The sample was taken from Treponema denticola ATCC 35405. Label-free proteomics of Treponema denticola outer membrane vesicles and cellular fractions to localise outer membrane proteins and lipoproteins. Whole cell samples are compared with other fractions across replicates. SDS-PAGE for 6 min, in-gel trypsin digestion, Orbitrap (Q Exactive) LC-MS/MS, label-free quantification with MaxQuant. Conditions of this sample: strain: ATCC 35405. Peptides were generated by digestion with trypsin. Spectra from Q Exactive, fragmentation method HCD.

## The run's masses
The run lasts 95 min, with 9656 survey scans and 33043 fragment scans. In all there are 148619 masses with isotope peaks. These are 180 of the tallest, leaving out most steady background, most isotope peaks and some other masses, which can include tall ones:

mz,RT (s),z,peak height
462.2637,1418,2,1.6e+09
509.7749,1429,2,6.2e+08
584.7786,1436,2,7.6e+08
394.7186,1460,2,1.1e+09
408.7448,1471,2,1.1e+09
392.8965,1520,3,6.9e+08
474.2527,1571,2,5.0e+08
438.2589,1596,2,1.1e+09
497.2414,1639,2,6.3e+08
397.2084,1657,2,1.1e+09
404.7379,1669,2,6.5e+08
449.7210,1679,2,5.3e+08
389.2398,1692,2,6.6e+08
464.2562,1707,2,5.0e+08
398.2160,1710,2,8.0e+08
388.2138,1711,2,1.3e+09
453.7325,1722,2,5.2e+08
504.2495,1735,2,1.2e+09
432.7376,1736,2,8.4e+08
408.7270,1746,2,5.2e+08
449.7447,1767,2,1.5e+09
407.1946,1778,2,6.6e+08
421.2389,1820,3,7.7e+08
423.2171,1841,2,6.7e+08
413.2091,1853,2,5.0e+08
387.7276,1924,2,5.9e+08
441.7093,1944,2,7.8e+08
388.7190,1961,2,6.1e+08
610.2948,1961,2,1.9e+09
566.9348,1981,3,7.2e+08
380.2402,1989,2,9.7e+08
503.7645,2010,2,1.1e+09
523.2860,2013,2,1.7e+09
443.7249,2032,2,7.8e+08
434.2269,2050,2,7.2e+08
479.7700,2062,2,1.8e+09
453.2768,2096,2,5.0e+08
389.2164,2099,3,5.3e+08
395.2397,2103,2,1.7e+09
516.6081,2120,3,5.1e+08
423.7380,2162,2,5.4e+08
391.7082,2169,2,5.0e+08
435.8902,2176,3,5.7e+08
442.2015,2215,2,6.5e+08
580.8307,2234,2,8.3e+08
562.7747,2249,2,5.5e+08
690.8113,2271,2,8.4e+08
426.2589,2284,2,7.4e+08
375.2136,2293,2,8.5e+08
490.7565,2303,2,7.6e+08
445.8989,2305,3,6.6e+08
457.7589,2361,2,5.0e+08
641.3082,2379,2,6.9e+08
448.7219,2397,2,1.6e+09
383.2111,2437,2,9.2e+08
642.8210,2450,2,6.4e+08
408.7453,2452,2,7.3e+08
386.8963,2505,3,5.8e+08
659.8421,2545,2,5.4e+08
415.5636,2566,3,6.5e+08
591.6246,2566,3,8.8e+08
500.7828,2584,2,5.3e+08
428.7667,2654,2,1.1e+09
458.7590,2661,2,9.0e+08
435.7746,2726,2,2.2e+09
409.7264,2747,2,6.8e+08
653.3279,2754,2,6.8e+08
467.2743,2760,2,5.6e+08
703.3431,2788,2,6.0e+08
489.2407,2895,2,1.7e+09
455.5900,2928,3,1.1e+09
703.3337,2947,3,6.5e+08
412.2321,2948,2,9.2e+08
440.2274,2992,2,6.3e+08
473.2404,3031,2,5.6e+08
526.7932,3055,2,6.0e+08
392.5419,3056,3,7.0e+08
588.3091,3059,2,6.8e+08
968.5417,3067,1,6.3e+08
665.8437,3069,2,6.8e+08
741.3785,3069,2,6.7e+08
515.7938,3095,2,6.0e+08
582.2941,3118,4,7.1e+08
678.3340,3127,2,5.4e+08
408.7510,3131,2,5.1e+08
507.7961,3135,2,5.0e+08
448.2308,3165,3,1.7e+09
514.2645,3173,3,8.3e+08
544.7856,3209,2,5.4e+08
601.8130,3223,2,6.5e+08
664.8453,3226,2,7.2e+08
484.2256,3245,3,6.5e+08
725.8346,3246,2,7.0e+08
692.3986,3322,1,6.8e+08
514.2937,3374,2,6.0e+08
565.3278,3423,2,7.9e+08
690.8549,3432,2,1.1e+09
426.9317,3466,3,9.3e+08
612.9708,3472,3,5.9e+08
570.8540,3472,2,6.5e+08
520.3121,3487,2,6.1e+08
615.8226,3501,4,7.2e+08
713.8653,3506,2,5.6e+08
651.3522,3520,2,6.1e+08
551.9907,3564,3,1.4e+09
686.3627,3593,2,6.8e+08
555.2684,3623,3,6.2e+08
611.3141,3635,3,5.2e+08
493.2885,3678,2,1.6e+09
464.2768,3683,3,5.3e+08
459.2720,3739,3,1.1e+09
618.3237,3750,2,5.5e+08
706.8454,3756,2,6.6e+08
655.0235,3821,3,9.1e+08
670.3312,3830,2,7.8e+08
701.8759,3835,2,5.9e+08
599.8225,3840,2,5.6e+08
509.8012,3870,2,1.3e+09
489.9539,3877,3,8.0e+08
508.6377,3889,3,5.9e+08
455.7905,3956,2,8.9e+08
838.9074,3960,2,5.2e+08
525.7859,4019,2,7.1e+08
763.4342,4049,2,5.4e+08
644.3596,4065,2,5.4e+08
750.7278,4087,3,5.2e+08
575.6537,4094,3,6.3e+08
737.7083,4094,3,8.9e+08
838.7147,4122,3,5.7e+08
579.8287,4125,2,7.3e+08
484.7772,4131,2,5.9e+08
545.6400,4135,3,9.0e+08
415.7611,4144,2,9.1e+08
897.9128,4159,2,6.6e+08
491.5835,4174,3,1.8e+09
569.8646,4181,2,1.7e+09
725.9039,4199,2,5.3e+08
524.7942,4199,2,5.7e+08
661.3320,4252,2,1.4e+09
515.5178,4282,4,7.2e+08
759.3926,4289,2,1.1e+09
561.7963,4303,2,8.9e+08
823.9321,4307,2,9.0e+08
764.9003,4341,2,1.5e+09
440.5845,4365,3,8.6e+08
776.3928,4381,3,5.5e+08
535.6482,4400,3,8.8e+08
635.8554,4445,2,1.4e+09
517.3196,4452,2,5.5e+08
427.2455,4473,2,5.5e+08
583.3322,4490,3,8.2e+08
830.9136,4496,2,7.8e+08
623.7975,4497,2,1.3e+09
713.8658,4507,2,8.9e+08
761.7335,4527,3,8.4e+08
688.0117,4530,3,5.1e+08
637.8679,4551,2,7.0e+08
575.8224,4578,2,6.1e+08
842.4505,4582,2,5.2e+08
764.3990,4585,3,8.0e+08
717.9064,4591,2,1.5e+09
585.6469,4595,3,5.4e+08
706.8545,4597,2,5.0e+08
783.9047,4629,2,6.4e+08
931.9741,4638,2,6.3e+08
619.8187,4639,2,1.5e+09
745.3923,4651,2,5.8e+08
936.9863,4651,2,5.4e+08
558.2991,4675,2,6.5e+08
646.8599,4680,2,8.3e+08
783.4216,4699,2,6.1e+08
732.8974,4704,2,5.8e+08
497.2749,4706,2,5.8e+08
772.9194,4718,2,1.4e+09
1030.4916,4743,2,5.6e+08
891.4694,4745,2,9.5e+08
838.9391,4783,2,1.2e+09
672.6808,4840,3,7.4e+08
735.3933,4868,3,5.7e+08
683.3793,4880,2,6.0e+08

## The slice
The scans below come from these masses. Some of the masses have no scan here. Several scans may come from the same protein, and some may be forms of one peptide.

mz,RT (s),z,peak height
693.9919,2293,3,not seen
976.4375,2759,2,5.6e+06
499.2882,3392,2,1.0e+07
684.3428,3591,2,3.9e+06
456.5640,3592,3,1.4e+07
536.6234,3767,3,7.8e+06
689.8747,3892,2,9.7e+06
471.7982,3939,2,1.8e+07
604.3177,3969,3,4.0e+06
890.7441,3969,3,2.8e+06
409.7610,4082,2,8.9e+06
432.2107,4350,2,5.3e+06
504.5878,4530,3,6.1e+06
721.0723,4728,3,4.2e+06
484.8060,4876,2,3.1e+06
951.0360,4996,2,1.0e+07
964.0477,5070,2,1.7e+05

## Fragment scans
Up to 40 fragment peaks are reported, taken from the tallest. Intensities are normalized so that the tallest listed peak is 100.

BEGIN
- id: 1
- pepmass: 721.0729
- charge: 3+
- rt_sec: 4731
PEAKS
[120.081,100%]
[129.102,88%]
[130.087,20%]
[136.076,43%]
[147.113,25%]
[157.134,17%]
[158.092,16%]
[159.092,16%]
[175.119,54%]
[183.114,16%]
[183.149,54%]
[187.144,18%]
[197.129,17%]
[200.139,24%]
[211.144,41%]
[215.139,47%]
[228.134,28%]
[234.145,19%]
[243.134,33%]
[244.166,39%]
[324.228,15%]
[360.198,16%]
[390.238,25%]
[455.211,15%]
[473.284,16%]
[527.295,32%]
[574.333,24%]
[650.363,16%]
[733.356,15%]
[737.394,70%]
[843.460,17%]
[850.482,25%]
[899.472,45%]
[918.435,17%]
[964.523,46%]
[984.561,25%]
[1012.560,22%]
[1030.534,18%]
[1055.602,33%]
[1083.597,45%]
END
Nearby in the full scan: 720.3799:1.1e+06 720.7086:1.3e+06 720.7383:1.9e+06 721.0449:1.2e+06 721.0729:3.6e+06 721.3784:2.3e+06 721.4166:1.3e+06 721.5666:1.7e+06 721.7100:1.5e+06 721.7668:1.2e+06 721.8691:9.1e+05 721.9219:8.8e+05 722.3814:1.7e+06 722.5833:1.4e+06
Ions assigned:
m/z 175.119: y1 +R
m/z 650.363: y5
m/z 737.394: y6 +S
m/z 850.482: y7 +I
m/z 964.523: y8 +N
m/z 899.472: b8
m/z 1012.560: b9 +L
m/z 1083.597: b10 +A
m/z 158.092: y1-NH3
m/z 360.198: y6-H2O²⁺
m/z 243.134: b4-H2O²⁺
m/z 984.561: a9
m/z 1055.602: a10
m/z 120.081: immonium F
Best match: AQFRPLEGLAINISNTFIR isolated at M+1
Match probability: 0.90
Also possible: none found
Protein: Uncharacterized protein (TDE_1231, Q73NC4)

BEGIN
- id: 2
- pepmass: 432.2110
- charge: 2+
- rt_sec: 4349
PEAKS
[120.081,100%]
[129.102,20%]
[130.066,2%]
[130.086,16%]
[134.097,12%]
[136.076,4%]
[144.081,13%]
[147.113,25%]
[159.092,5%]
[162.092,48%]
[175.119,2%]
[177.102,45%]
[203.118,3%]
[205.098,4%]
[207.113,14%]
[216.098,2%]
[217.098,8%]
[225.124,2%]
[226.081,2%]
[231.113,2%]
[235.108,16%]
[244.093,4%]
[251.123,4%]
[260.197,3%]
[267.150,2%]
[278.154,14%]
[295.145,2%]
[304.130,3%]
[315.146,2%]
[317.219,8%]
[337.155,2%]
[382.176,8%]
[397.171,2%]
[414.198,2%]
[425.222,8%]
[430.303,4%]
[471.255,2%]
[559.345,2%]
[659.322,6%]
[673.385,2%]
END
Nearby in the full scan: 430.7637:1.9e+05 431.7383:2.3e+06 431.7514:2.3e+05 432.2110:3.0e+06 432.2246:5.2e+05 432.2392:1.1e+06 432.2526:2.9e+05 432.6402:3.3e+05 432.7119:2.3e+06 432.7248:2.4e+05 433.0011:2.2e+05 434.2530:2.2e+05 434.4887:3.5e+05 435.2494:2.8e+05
Ions assigned:
m/z 147.113: y1 +K
m/z 278.154: y2 +M
m/z 425.222: y3 +F
m/z 659.322: y5 +SF
m/z 205.098: b2 +GF
m/z 129.102: y1-H2O
m/z 130.086: y1-NH3
m/z 177.102: a2
m/z 207.113: int(FS-CO)
m/z 217.098: int(FS-H2O)
m/z 235.108: int(FS)
m/z 267.150: int(FF-CO)
m/z 295.145: int(FF)
m/z 382.176: int(FSF)
m/z 120.081: immonium F
Best match: GFSFFMK
Match probability: 0.95
Also possible: none found
Protein: L-threonine aldolase, low-specificity (ltaE, Q73RT0)

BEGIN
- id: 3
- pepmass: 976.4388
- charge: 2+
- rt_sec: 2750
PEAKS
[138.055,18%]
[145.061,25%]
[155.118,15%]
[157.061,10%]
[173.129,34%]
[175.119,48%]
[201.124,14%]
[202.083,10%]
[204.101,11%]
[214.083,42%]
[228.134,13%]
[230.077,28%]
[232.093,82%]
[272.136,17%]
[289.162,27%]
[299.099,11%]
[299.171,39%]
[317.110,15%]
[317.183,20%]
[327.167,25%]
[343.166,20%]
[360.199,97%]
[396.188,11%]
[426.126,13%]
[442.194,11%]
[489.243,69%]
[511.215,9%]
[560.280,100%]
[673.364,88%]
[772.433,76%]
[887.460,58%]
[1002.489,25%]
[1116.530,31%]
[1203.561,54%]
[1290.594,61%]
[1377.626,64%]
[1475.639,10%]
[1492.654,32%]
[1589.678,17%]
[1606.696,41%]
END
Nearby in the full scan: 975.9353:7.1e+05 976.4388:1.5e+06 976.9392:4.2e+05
Ions assigned:
m/z 175.119: y1 +R
m/z 289.162: y2 +N
m/z 360.199: y3 +A
m/z 489.243: y4 +E
m/z 560.280: y5 +A
m/z 673.364: y6 +L
m/z 772.433: y7 +V
m/z 887.460: y8 +D
m/z 1002.489: y9 +D
m/z 1116.530: y10 +N
m/z 1203.561: y11 +S
m/z 1290.594: y12 +S
m/z 1377.626: y13 +S
m/z 1492.654: y14 +D
m/z 1606.696: y15 +N
m/z 145.061: b2 +SG
m/z 232.093: b3 +S
m/z 272.136: y2-NH3
m/z 1475.639: y14-NH3
m/z 1589.678: y15-NH3
m/z 214.083: b3-H2O
m/z 327.167: b4-H2O
m/z 442.194: b5-NH3
m/z 204.101: a3
m/z 173.129: int(SI-CO)
m/z 201.124: int(SI)
m/z 202.083: int(SN)
m/z 228.134: int(IN)
m/z 230.077: int(ND)
m/z 299.099: int(NDS-H2O)
m/z 317.110: int(NDS)
Best match: SGSINDSSSNDDVLAEANR isolated at M+1
Match probability: 0.99
Also possible: none found
Protein: Uncharacterized protein (TDE_1231, Q73NC4)

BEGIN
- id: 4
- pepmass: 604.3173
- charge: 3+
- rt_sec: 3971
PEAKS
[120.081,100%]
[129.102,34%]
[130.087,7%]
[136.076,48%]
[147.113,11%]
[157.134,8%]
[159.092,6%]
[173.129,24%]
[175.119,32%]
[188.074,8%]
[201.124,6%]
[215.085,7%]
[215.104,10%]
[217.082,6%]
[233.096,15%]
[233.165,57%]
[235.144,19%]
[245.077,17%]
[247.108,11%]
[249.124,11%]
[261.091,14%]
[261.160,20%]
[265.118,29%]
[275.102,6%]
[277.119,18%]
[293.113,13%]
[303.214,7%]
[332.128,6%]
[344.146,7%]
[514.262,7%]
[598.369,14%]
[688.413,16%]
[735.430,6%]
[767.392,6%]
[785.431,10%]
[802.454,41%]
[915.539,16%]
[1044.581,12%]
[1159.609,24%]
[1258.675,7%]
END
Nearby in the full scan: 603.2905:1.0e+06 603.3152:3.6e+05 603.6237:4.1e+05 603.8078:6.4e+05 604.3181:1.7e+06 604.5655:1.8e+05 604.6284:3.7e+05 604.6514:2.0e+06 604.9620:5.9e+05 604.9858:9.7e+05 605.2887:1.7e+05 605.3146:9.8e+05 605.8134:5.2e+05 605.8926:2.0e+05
Ions assigned:
m/z 175.119: y1 +R
m/z 303.214: y2 +K
m/z 688.413: y6
m/z 802.454: y7 +N
m/z 915.539: y8 +I
m/z 1044.581: y9 +E
m/z 1159.609: y10 +D
m/z 1258.675: y11 +V
m/z 261.160: b2 +LF
m/z 785.431: y7-NH3
m/z 233.165: a2
m/z 215.104: int(VD)
m/z 217.082: int(DE-CO)
m/z 245.077: int(DE)
m/z 249.124: int(FE-CO)
m/z 265.118: int(EY-CO)
m/z 275.102: int(EY-H2O)
m/z 277.119: int(FE)
m/z 293.113: int(EY)
m/z 344.146: int(VDE)
m/z 120.081: immonium F
m/z 136.076: immonium Y
Best match: LFEYVDEINSNAIKR
Match probability: 0.99
Also possible: none found
Protein: L-threonine aldolase, low-specificity (ltaE, Q73RT0)

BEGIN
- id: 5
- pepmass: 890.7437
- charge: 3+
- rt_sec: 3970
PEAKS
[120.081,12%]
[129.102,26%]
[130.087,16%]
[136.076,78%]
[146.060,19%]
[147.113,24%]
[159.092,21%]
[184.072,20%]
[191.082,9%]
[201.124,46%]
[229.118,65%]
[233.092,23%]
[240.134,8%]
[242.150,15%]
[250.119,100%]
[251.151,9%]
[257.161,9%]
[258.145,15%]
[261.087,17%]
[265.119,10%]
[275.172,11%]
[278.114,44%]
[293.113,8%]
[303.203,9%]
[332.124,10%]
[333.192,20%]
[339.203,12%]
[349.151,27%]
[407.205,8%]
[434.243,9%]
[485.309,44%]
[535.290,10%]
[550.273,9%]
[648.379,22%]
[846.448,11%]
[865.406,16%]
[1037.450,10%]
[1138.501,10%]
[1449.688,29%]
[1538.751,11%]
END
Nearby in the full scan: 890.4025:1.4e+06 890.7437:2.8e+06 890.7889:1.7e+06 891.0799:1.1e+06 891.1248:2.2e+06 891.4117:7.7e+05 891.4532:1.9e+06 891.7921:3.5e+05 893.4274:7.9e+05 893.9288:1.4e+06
Ions assigned:
m/z 147.113: y1 +K
m/z 333.192: y2 +W
m/z 434.243: y3 +T
m/z 535.290: y4 +T
m/z 865.406: y8
m/z 1037.450: y10 +GD
m/z 1138.501: y11 +T
m/z 1449.688: y14 +PTI
m/z 278.114: b2 +NY
m/z 349.151: b3 +A
m/z 129.102: y1-H2O
m/z 130.087: y1-NH3
m/z 261.087: b2-NH3
m/z 332.124: b3-NH3
m/z 250.119: a2
m/z 201.124: int(SI)
m/z 240.134: int(GSI-H2O)
m/z 258.145: int(GSI)
m/z 120.081: immonium F
m/z 136.076: immonium Y
m/z 159.092: immonium W
Best match: NYATDGSIFNHPTITGDSGGETTWK isolated at M+1
Match probability: 0.90
Also possible: none found
Protein: Uncharacterized protein (TDE_1231, Q73NC4)

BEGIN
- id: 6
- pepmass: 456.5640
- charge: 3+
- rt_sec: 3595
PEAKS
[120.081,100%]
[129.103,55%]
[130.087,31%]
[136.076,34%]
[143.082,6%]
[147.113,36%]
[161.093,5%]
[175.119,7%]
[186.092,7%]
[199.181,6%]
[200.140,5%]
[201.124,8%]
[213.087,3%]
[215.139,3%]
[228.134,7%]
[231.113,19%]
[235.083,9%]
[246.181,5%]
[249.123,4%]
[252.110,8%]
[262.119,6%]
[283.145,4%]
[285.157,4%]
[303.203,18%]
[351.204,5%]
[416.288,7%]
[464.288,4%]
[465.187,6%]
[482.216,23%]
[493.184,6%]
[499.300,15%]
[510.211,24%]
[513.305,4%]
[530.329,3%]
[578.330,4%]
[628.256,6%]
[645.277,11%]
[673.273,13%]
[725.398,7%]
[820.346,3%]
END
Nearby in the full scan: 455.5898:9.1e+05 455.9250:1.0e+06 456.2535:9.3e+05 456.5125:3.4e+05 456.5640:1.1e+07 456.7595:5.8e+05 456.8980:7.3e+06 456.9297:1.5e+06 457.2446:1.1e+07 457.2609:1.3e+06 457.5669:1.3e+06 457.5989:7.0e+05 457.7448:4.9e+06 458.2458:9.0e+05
Ions assigned:
m/z 147.113: y1 +K
m/z 246.181: y2 +V
m/z 303.203: y3 +G
m/z 416.288: y4 +I
m/z 530.329: y5 +N
m/z 129.103: y1-H2O
m/z 130.087: y1-NH3
m/z 513.305: y5-NH3
m/z 510.211: b4-H2O
m/z 673.273: b5-H2O
m/z 820.346: b6-H2O
m/z 249.123: a2
m/z 200.140: int(NI-CO)
m/z 228.134: int(NI)
m/z 252.110: int(NH)
m/z 262.119: int(FN)
m/z 285.157: int(NIG)
m/z 120.081: immonium F
m/z 136.076: immonium Y
Best match: EFNHYFNIGVK
Match probability: 0.95
Also possible: none found
Protein: Uncharacterized protein (TDE_1231, Q73NC4)

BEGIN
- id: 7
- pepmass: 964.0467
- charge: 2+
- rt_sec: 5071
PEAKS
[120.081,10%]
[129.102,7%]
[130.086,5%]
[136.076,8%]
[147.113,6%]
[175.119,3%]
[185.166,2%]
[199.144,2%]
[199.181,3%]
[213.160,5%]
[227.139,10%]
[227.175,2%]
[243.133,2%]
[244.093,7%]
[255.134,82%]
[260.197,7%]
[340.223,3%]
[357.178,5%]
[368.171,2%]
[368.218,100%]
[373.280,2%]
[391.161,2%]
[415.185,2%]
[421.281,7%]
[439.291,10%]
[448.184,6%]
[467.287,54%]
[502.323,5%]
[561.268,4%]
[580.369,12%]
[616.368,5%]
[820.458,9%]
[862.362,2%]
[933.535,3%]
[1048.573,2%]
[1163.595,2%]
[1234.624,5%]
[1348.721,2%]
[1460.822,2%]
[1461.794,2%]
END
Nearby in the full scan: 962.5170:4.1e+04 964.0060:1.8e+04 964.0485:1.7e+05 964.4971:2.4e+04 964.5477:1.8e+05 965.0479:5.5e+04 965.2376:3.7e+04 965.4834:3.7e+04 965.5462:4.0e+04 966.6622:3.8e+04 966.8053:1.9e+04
Ions assigned:
m/z 147.113: y1 +K
m/z 260.197: y2 +I
m/z 373.280: y3 +I
m/z 502.323: y4 +E
m/z 616.368: y5 +N
m/z 820.458: y7 +GF
m/z 933.535: y8 +L
m/z 1048.573: y9 +D
m/z 1163.595: y10 +D
m/z 1234.624: y11 +A
m/z 255.134: b2 +(+26.02)-ID
m/z 368.218: b3 +L
m/z 467.287: b4 +V
m/z 580.369: b5 +L
m/z 129.102: y1-H2O
m/z 130.086: y1-NH3
m/z 227.139: a2
m/z 340.223: a3
m/z 439.291: a4
m/z 185.166: int(LV-CO)
m/z 199.181: int(LL-CO)
m/z 213.160: int(LV)
m/z 227.175: int(LL)
m/z 243.133: int(EI)
m/z 244.093: int(NE)
m/z 357.178: int(NEI)
m/z 391.161: int(FNE)
m/z 415.185: int(LADD)
m/z 448.184: int(GFNE)
m/z 120.081: immonium F
Best match: (+26.02)-IDLVLLADDLGFNEIIK
Match probability: 0.90
Also possible: none found
Protein: Uncharacterized protein (TDE_1231, Q73NC4)

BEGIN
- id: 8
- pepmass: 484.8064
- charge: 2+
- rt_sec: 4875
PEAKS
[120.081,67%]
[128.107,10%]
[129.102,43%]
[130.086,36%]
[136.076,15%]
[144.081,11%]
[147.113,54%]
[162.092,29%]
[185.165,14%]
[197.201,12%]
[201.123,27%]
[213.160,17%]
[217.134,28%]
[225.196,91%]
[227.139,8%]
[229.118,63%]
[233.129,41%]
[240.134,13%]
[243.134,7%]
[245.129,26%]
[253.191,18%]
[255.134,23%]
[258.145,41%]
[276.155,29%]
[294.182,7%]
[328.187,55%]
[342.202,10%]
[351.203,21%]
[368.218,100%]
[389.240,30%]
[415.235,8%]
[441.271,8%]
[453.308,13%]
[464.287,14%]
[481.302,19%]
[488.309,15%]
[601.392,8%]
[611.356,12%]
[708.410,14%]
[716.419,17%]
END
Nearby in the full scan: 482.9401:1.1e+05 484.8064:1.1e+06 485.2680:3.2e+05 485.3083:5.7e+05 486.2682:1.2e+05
Ions assigned:
m/z 147.113: y1 +K
m/z 276.155: y2 +E
m/z 389.240: y3 +I
m/z 488.309: y4 +V
m/z 601.392: y5 +I
m/z 716.419: y6 +D
m/z 253.191: b2 +(+26.02)-IL
m/z 368.218: b3 +D
m/z 481.302: b4 +I
m/z 129.102: y1-H2O
m/z 130.086: y1-NH3
m/z 258.145: y2-H2O
m/z 225.196: a2
m/z 453.308: a4
m/z 185.165: int(IV-CO)
m/z 201.123: int(LD-CO)
m/z 213.160: int(IV)
m/z 229.118: int(LD)
m/z 243.134: int(IE)
m/z 328.187: int(DIV)
m/z 342.202: int(LDI)
m/z 441.271: int(LDIV)
Best match: (+26.02)-ILDIVIEK
Match probability: 0.90
Also possible: none found
Protein: Uncharacterized protein (TDE_1231, Q73NC4)

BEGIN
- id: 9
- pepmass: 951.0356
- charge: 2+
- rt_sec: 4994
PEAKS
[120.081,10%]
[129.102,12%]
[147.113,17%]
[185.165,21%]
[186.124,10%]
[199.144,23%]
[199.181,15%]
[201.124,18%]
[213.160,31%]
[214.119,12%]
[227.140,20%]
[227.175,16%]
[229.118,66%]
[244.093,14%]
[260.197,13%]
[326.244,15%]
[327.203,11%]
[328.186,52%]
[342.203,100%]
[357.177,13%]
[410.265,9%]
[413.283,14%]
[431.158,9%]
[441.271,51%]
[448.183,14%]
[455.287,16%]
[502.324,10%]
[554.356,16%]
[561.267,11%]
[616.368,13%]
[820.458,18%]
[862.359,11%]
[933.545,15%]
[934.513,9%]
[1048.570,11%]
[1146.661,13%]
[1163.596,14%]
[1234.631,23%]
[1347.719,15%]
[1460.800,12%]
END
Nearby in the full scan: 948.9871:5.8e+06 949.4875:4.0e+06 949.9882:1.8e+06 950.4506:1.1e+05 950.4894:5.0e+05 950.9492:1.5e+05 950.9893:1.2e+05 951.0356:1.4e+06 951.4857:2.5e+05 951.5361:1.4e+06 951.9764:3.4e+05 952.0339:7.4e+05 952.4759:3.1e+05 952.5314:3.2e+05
Compared with scan 7, this peptide measures about 26.02 Da lighter. Recurring here: that scan's y2, y4, y5, y7, y8, y9, y10 and y11. Moved by the same mass: that scan's b2 to 229.118, b3 to 342.203, b4 to 441.271, b5 to 554.356.
Ions assigned:
m/z 147.113: y1 +K
m/z 260.197: y2 +I
m/z 502.324: y4 +EI
m/z 616.368: y5 +N
m/z 820.458: y7 +GF
m/z 933.545: y8 +L
m/z 1048.570: y9 +D
m/z 1163.596: y10 +D
m/z 1234.631: y11 +A
m/z 1347.719: y12 +L
m/z 1460.800: y13 +L
m/z 229.118: b2 +ID
m/z 342.203: b3 +L
m/z 441.271: b4 +V
m/z 554.356: b5 +L
m/z 129.102: y1-H2O
m/z 201.124: a2
m/z 185.165: int(LV-CO)
m/z 199.181: int(LL-CO)
m/z 213.160: int(LV)
m/z 227.175: int(LL)
m/z 244.093: int(NE)
m/z 326.244: int(LVL)
m/z 328.186: int(DLV)
m/z 357.177: int(NEI)
m/z 448.183: int(GFNE)
m/z 120.081: immonium F
Best match: IDLVLLADDLGFNEIIK
Match probability: 0.99
Also possible: none found
Protein: Uncharacterized protein (TDE_1231, Q73NC4)

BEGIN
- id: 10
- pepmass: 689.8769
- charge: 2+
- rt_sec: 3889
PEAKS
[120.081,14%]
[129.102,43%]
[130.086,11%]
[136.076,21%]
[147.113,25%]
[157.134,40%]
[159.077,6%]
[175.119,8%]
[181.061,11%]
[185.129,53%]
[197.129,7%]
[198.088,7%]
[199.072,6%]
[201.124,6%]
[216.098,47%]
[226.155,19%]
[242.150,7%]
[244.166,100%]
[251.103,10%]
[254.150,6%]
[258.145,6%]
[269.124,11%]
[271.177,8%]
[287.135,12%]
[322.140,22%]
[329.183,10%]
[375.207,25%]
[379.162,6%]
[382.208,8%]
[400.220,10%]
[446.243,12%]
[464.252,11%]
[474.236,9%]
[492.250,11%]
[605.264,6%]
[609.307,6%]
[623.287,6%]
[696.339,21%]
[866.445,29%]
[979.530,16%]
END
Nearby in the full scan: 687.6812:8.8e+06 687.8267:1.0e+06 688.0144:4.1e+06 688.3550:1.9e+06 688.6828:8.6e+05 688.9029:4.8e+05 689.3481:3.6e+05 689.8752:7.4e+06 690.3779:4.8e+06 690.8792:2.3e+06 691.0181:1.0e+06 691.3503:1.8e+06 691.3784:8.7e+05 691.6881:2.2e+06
Ions assigned:
m/z 147.113: y1 +K
m/z 244.166: y2 +P
m/z 375.207: y3 +M
m/z 446.243: y4 +A
m/z 609.307: y5 +Y
m/z 696.339: y6 +S
m/z 866.445: y8 +GI
m/z 979.530: y9 +L
m/z 185.129: b2 +IA
m/z 400.220: b4 +SQ
m/z 129.102: y1-H2O
m/z 130.086: y1-NH3
m/z 226.155: y2-H2O
m/z 254.150: b3-H2O
m/z 382.208: b4-H2O
m/z 157.134: a2
m/z 159.077: int(AS)
m/z 198.088: int(SQ-H2O)
m/z 201.124: int(IS)
m/z 216.098: int(SQ)
m/z 242.150: int(QL)
m/z 251.103: int(SY)
m/z 258.145: int(GIS)
m/z 269.124: int(ASQ-H2O)
m/z 287.135: int(ASQ)
m/z 322.140: int(SYA)
m/z 329.183: int(SQL)
m/z 136.076: immonium Y
Best match: IASQLGISYAMPK
Match probability: 0.99
Also possible: none found
Protein: Uncharacterized protein (TDE_1231, Q73NC4)

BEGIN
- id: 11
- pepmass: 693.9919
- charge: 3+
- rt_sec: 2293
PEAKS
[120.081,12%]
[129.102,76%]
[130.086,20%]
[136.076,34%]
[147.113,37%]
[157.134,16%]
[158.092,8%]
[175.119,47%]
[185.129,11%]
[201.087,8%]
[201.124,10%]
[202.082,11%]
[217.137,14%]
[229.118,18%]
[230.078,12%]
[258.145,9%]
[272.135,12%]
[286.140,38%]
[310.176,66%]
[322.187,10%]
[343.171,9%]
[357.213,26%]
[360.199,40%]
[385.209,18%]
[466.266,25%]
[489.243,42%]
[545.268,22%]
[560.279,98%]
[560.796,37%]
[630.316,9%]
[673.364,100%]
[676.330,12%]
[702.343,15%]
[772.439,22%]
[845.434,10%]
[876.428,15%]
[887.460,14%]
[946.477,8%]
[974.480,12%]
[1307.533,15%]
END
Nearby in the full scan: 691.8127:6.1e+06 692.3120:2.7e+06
Ions assigned:
m/z 175.119: y1 +R
m/z 360.199: y3 +AN
m/z 489.243: y4 +E
m/z 560.279: y5 +A
m/z 673.364: y6 +L
m/z 772.439: y7 +V
m/z 887.460: y8 +D
m/z 702.343: b7
m/z 1307.533: b13
m/z 158.092: y1-NH3
m/z 272.135: y2-NH3
m/z 343.171: y3-NH3
m/z 157.134: int(LA-CO)
m/z 185.129: int(LA)
m/z 201.087: int(AE)
m/z 201.124: int(SI)
m/z 202.082: int(SN)
m/z 230.078: int(ND)
m/z 258.145: int(GSI)
m/z 385.209: int(LAEA)
Best match: KSGSINDSSSNDDVLAEANR isolated at M+1
Match probability: 0.90
Also possible: none found
Protein: Uncharacterized protein (TDE_1231, Q73NC4)

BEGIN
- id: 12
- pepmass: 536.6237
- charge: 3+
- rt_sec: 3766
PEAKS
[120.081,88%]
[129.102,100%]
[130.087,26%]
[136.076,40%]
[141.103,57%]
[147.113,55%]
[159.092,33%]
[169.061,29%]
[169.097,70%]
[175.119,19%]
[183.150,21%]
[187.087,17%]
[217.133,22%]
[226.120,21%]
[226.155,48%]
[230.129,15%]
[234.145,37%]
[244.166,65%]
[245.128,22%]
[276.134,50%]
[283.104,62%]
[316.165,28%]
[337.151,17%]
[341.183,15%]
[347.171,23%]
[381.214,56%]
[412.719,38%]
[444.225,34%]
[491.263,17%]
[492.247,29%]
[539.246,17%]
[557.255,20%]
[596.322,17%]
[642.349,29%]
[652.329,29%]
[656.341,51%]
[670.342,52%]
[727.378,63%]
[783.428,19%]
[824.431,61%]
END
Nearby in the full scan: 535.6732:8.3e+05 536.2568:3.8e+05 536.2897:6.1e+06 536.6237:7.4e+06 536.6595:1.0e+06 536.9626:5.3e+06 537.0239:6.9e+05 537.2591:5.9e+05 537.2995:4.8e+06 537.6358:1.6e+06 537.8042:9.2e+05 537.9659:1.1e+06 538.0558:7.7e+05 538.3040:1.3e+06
Ions assigned:
m/z 147.113: y1 +K
m/z 234.145: y2 +S
m/z 381.214: y3 +F
m/z 656.341: y5 +FQ
m/z 727.378: y6 +A
m/z 824.431: y7 +P
m/z 412.719: y7²⁺
m/z 670.342: b6
m/z 783.428: b7 +L
m/z 129.102: y1-H2O
m/z 130.087: y1-NH3
m/z 491.263: y4-H2O
m/z 492.247: y4-NH3
m/z 652.329: b6-H2O
m/z 183.150: a2
m/z 642.349: a6
m/z 141.103: int(PA-CO)
m/z 169.097: int(PA)
m/z 226.155: int(PK)
m/z 276.134: int(FQ)
m/z 316.165: int(PAF)
m/z 341.183: int(PKD)
m/z 347.171: int(AFQ)
m/z 444.225: int(PAFQ)
m/z 557.255: int(PKDES)
m/z 120.081: immonium F
Best match: LPKDESLPAFQFSK isolated at M+1
Match probability: 0.99
Also possible: none found
Protein: Uncharacterized protein (TDE_1231, Q73NC4)

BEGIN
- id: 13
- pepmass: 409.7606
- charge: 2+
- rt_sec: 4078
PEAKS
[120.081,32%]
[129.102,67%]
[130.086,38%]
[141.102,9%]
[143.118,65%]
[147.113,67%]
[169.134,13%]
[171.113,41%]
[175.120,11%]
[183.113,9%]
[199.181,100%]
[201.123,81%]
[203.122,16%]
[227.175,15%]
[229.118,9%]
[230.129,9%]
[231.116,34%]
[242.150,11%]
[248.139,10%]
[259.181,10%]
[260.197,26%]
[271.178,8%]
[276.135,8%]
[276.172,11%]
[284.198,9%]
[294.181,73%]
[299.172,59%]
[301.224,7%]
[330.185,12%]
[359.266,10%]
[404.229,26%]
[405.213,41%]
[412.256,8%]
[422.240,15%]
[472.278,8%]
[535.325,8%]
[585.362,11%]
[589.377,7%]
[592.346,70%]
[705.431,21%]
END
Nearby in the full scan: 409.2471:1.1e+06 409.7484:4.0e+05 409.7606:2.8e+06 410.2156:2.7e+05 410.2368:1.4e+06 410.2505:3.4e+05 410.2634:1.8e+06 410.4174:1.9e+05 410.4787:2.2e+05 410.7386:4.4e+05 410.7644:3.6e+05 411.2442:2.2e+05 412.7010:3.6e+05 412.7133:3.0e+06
Ions assigned:
m/z 147.113: y1 +K
m/z 294.181: y2 +F
m/z 422.240: y3 +Q
m/z 535.325: y4 +L
m/z 592.346: y5 +G
m/z 705.431: y6 +L
m/z 227.175: b2 +LL
m/z 284.198: b3 +G
m/z 129.102: y1-H2O
m/z 130.086: y1-NH3
m/z 276.172: y2-H2O
m/z 404.229: y3-H2O
m/z 405.213: y3-NH3
m/z 199.181: a2
m/z 143.118: int(LG-CO)
m/z 171.113: int(LG)
m/z 242.150: int(LQ)
m/z 248.139: int(QF-CO)
m/z 276.135: int(QF)
m/z 299.172: int(GLQ)
m/z 412.256: int(LGLQ)
m/z 120.081: immonium F
Best match: LLGLQFK
Match probability: 0.98
Also possible: none found
Protein: L-threonine aldolase, low-specificity (ltaE, Q73RT0)

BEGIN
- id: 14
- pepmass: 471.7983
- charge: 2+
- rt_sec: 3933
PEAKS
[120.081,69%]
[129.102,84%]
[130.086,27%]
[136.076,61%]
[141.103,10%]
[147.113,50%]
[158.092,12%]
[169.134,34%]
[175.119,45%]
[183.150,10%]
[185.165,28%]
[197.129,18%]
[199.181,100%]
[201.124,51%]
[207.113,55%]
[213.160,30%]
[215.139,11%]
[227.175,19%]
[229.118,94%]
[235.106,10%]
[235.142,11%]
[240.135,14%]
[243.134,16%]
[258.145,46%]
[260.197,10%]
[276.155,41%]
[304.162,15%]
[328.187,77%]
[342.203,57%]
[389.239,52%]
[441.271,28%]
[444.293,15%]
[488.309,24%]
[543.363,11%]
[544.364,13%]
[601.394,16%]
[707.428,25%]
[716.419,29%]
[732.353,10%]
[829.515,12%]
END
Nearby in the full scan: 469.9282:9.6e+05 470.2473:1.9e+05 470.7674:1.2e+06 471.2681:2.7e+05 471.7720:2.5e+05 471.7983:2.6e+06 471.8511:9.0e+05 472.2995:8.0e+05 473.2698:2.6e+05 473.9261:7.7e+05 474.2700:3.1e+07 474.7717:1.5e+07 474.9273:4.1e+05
Compared with scan 8, this peptide measures about 26.02 Da lighter. The peaks in common include scan 8's y1, y2, y3, y4, y5 and y6. Shifted by that mass: scan 8's b2 to 227.175, b3 to 342.203.
Ions assigned:
m/z 147.113: y1 +K
m/z 276.155: y2 +E
m/z 389.239: y3 +I
m/z 488.309: y4 +V
m/z 601.394: y5 +I
m/z 716.419: y6 +D
m/z 227.175: b2 +IL
m/z 342.203: b3 +D
m/z 129.102: y1-H2O
m/z 130.086: y1-NH3
m/z 258.145: y2-H2O
m/z 199.181: a2
m/z 328.187: int(DIV)
m/z 441.271: int(LDIV)
Best match: ILDIVIEK
Match probability: 0.99
Also possible: none found
Protein: Uncharacterized protein (TDE_1231, Q73NC4)

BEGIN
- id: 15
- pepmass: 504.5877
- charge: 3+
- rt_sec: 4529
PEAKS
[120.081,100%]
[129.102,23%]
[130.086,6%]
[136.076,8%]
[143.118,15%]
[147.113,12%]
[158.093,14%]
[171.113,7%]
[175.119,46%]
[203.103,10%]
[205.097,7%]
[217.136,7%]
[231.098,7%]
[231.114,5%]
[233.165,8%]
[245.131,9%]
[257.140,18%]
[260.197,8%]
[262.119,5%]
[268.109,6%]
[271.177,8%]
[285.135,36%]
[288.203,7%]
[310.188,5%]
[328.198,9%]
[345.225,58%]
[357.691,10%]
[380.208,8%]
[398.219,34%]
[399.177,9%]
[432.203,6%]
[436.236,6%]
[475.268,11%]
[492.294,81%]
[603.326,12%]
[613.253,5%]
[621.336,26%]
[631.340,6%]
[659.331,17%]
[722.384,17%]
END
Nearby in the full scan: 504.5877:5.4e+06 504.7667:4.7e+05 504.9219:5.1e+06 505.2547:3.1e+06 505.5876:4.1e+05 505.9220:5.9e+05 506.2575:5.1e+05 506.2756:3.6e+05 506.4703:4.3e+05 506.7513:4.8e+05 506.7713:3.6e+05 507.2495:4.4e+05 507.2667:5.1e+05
Ions assigned:
m/z 175.119: y1 +R
m/z 288.203: y2 +I
m/z 345.225: y3 +G
m/z 492.294: y4 +F
m/z 621.336: y5 +E
m/z 722.384: y6 +T
m/z 398.219: b3 +IFH
m/z 659.331: b6 +FGG
m/z 158.093: y1-NH3
m/z 271.177: y2-NH3
m/z 328.198: y3-NH3
m/z 475.268: y4-NH3
m/z 603.326: y5-H2O
m/z 380.208: b3-H2O
m/z 233.165: a2
m/z 631.340: a6
m/z 143.118: int(GI-CO)
m/z 171.113: int(GI)
m/z 203.103: int(TE-CO)
m/z 205.097: int(FG)
m/z 231.098: int(TE)
m/z 257.140: int(FH-CO)
m/z 262.119: int(FGG)
m/z 285.135: int(FH)
m/z 399.177: int(HFGG)
m/z 432.203: int(FHF)
m/z 120.081: immonium F
Best match: IFHFGGMTEFGIR
Match probability: 0.99
Also possible: none found
Protein: Uncharacterized protein (TDE_1231, Q73NC4)

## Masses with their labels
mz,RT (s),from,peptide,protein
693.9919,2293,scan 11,KSGSINDSSSNDDVLAEANR isolated at M+1,Uncharacterized protein (Q73NC4)
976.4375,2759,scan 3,SGSINDSSSNDDVLAEANR isolated at M+1,Uncharacterized protein (Q73NC4)
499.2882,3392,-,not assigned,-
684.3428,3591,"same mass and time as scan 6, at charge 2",EFNHYFNIGVK,Uncharacterized protein (Q73NC4)
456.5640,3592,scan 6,EFNHYFNIGVK,Uncharacterized protein (Q73NC4)
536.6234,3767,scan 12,LPKDESLPAFQFSK isolated at M+1,Uncharacterized protein (Q73NC4)
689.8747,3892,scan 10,IASQLGISYAMPK,Uncharacterized protein (Q73NC4)
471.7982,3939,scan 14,ILDIVIEK,Uncharacterized protein (Q73NC4)
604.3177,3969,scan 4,LFEYVDEINSNAIKR,ltaE
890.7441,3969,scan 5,NYATDGSIFNHPTITGDSGGETTWK isolated at M+1,Uncharacterized protein (Q73NC4)
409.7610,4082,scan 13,LLGLQFK,ltaE
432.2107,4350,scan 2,GFSFFMK,ltaE
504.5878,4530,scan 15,IFHFGGMTEFGIR,Uncharacterized protein (Q73NC4)
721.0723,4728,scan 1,AQFRPLEGLAINISNTFIR isolated at M+1,Uncharacterized protein (Q73NC4)
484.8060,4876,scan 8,(+26.02)-ILDIVIEK,Uncharacterized protein (Q73NC4)
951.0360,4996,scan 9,IDLVLLADDLGFNEIIK,Uncharacterized protein (Q73NC4)
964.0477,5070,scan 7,(+26.02)-IDLVLLADDLGFNEIIK,Uncharacterized protein (Q73NC4)

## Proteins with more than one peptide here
- Scans 1, 3, 5, 6, 7, 8, 9, 10, 11, 12, 14 and 15: 10 peptides of Uncharacterized protein (TDE_1231, Q73NC4). These scans cover residues 59-66, 86-98, 136-149, 311-327, 335-347, 404-422, 443-467, 529-548 and 561-571 of its 574 residues.
- Scans 2, 4 and 13: 3 peptides of L-threonine aldolase, low-specificity (ltaE, Q73RT0). These scans cover residues 242-248, 278-284 and 337-351 of its 351 residues.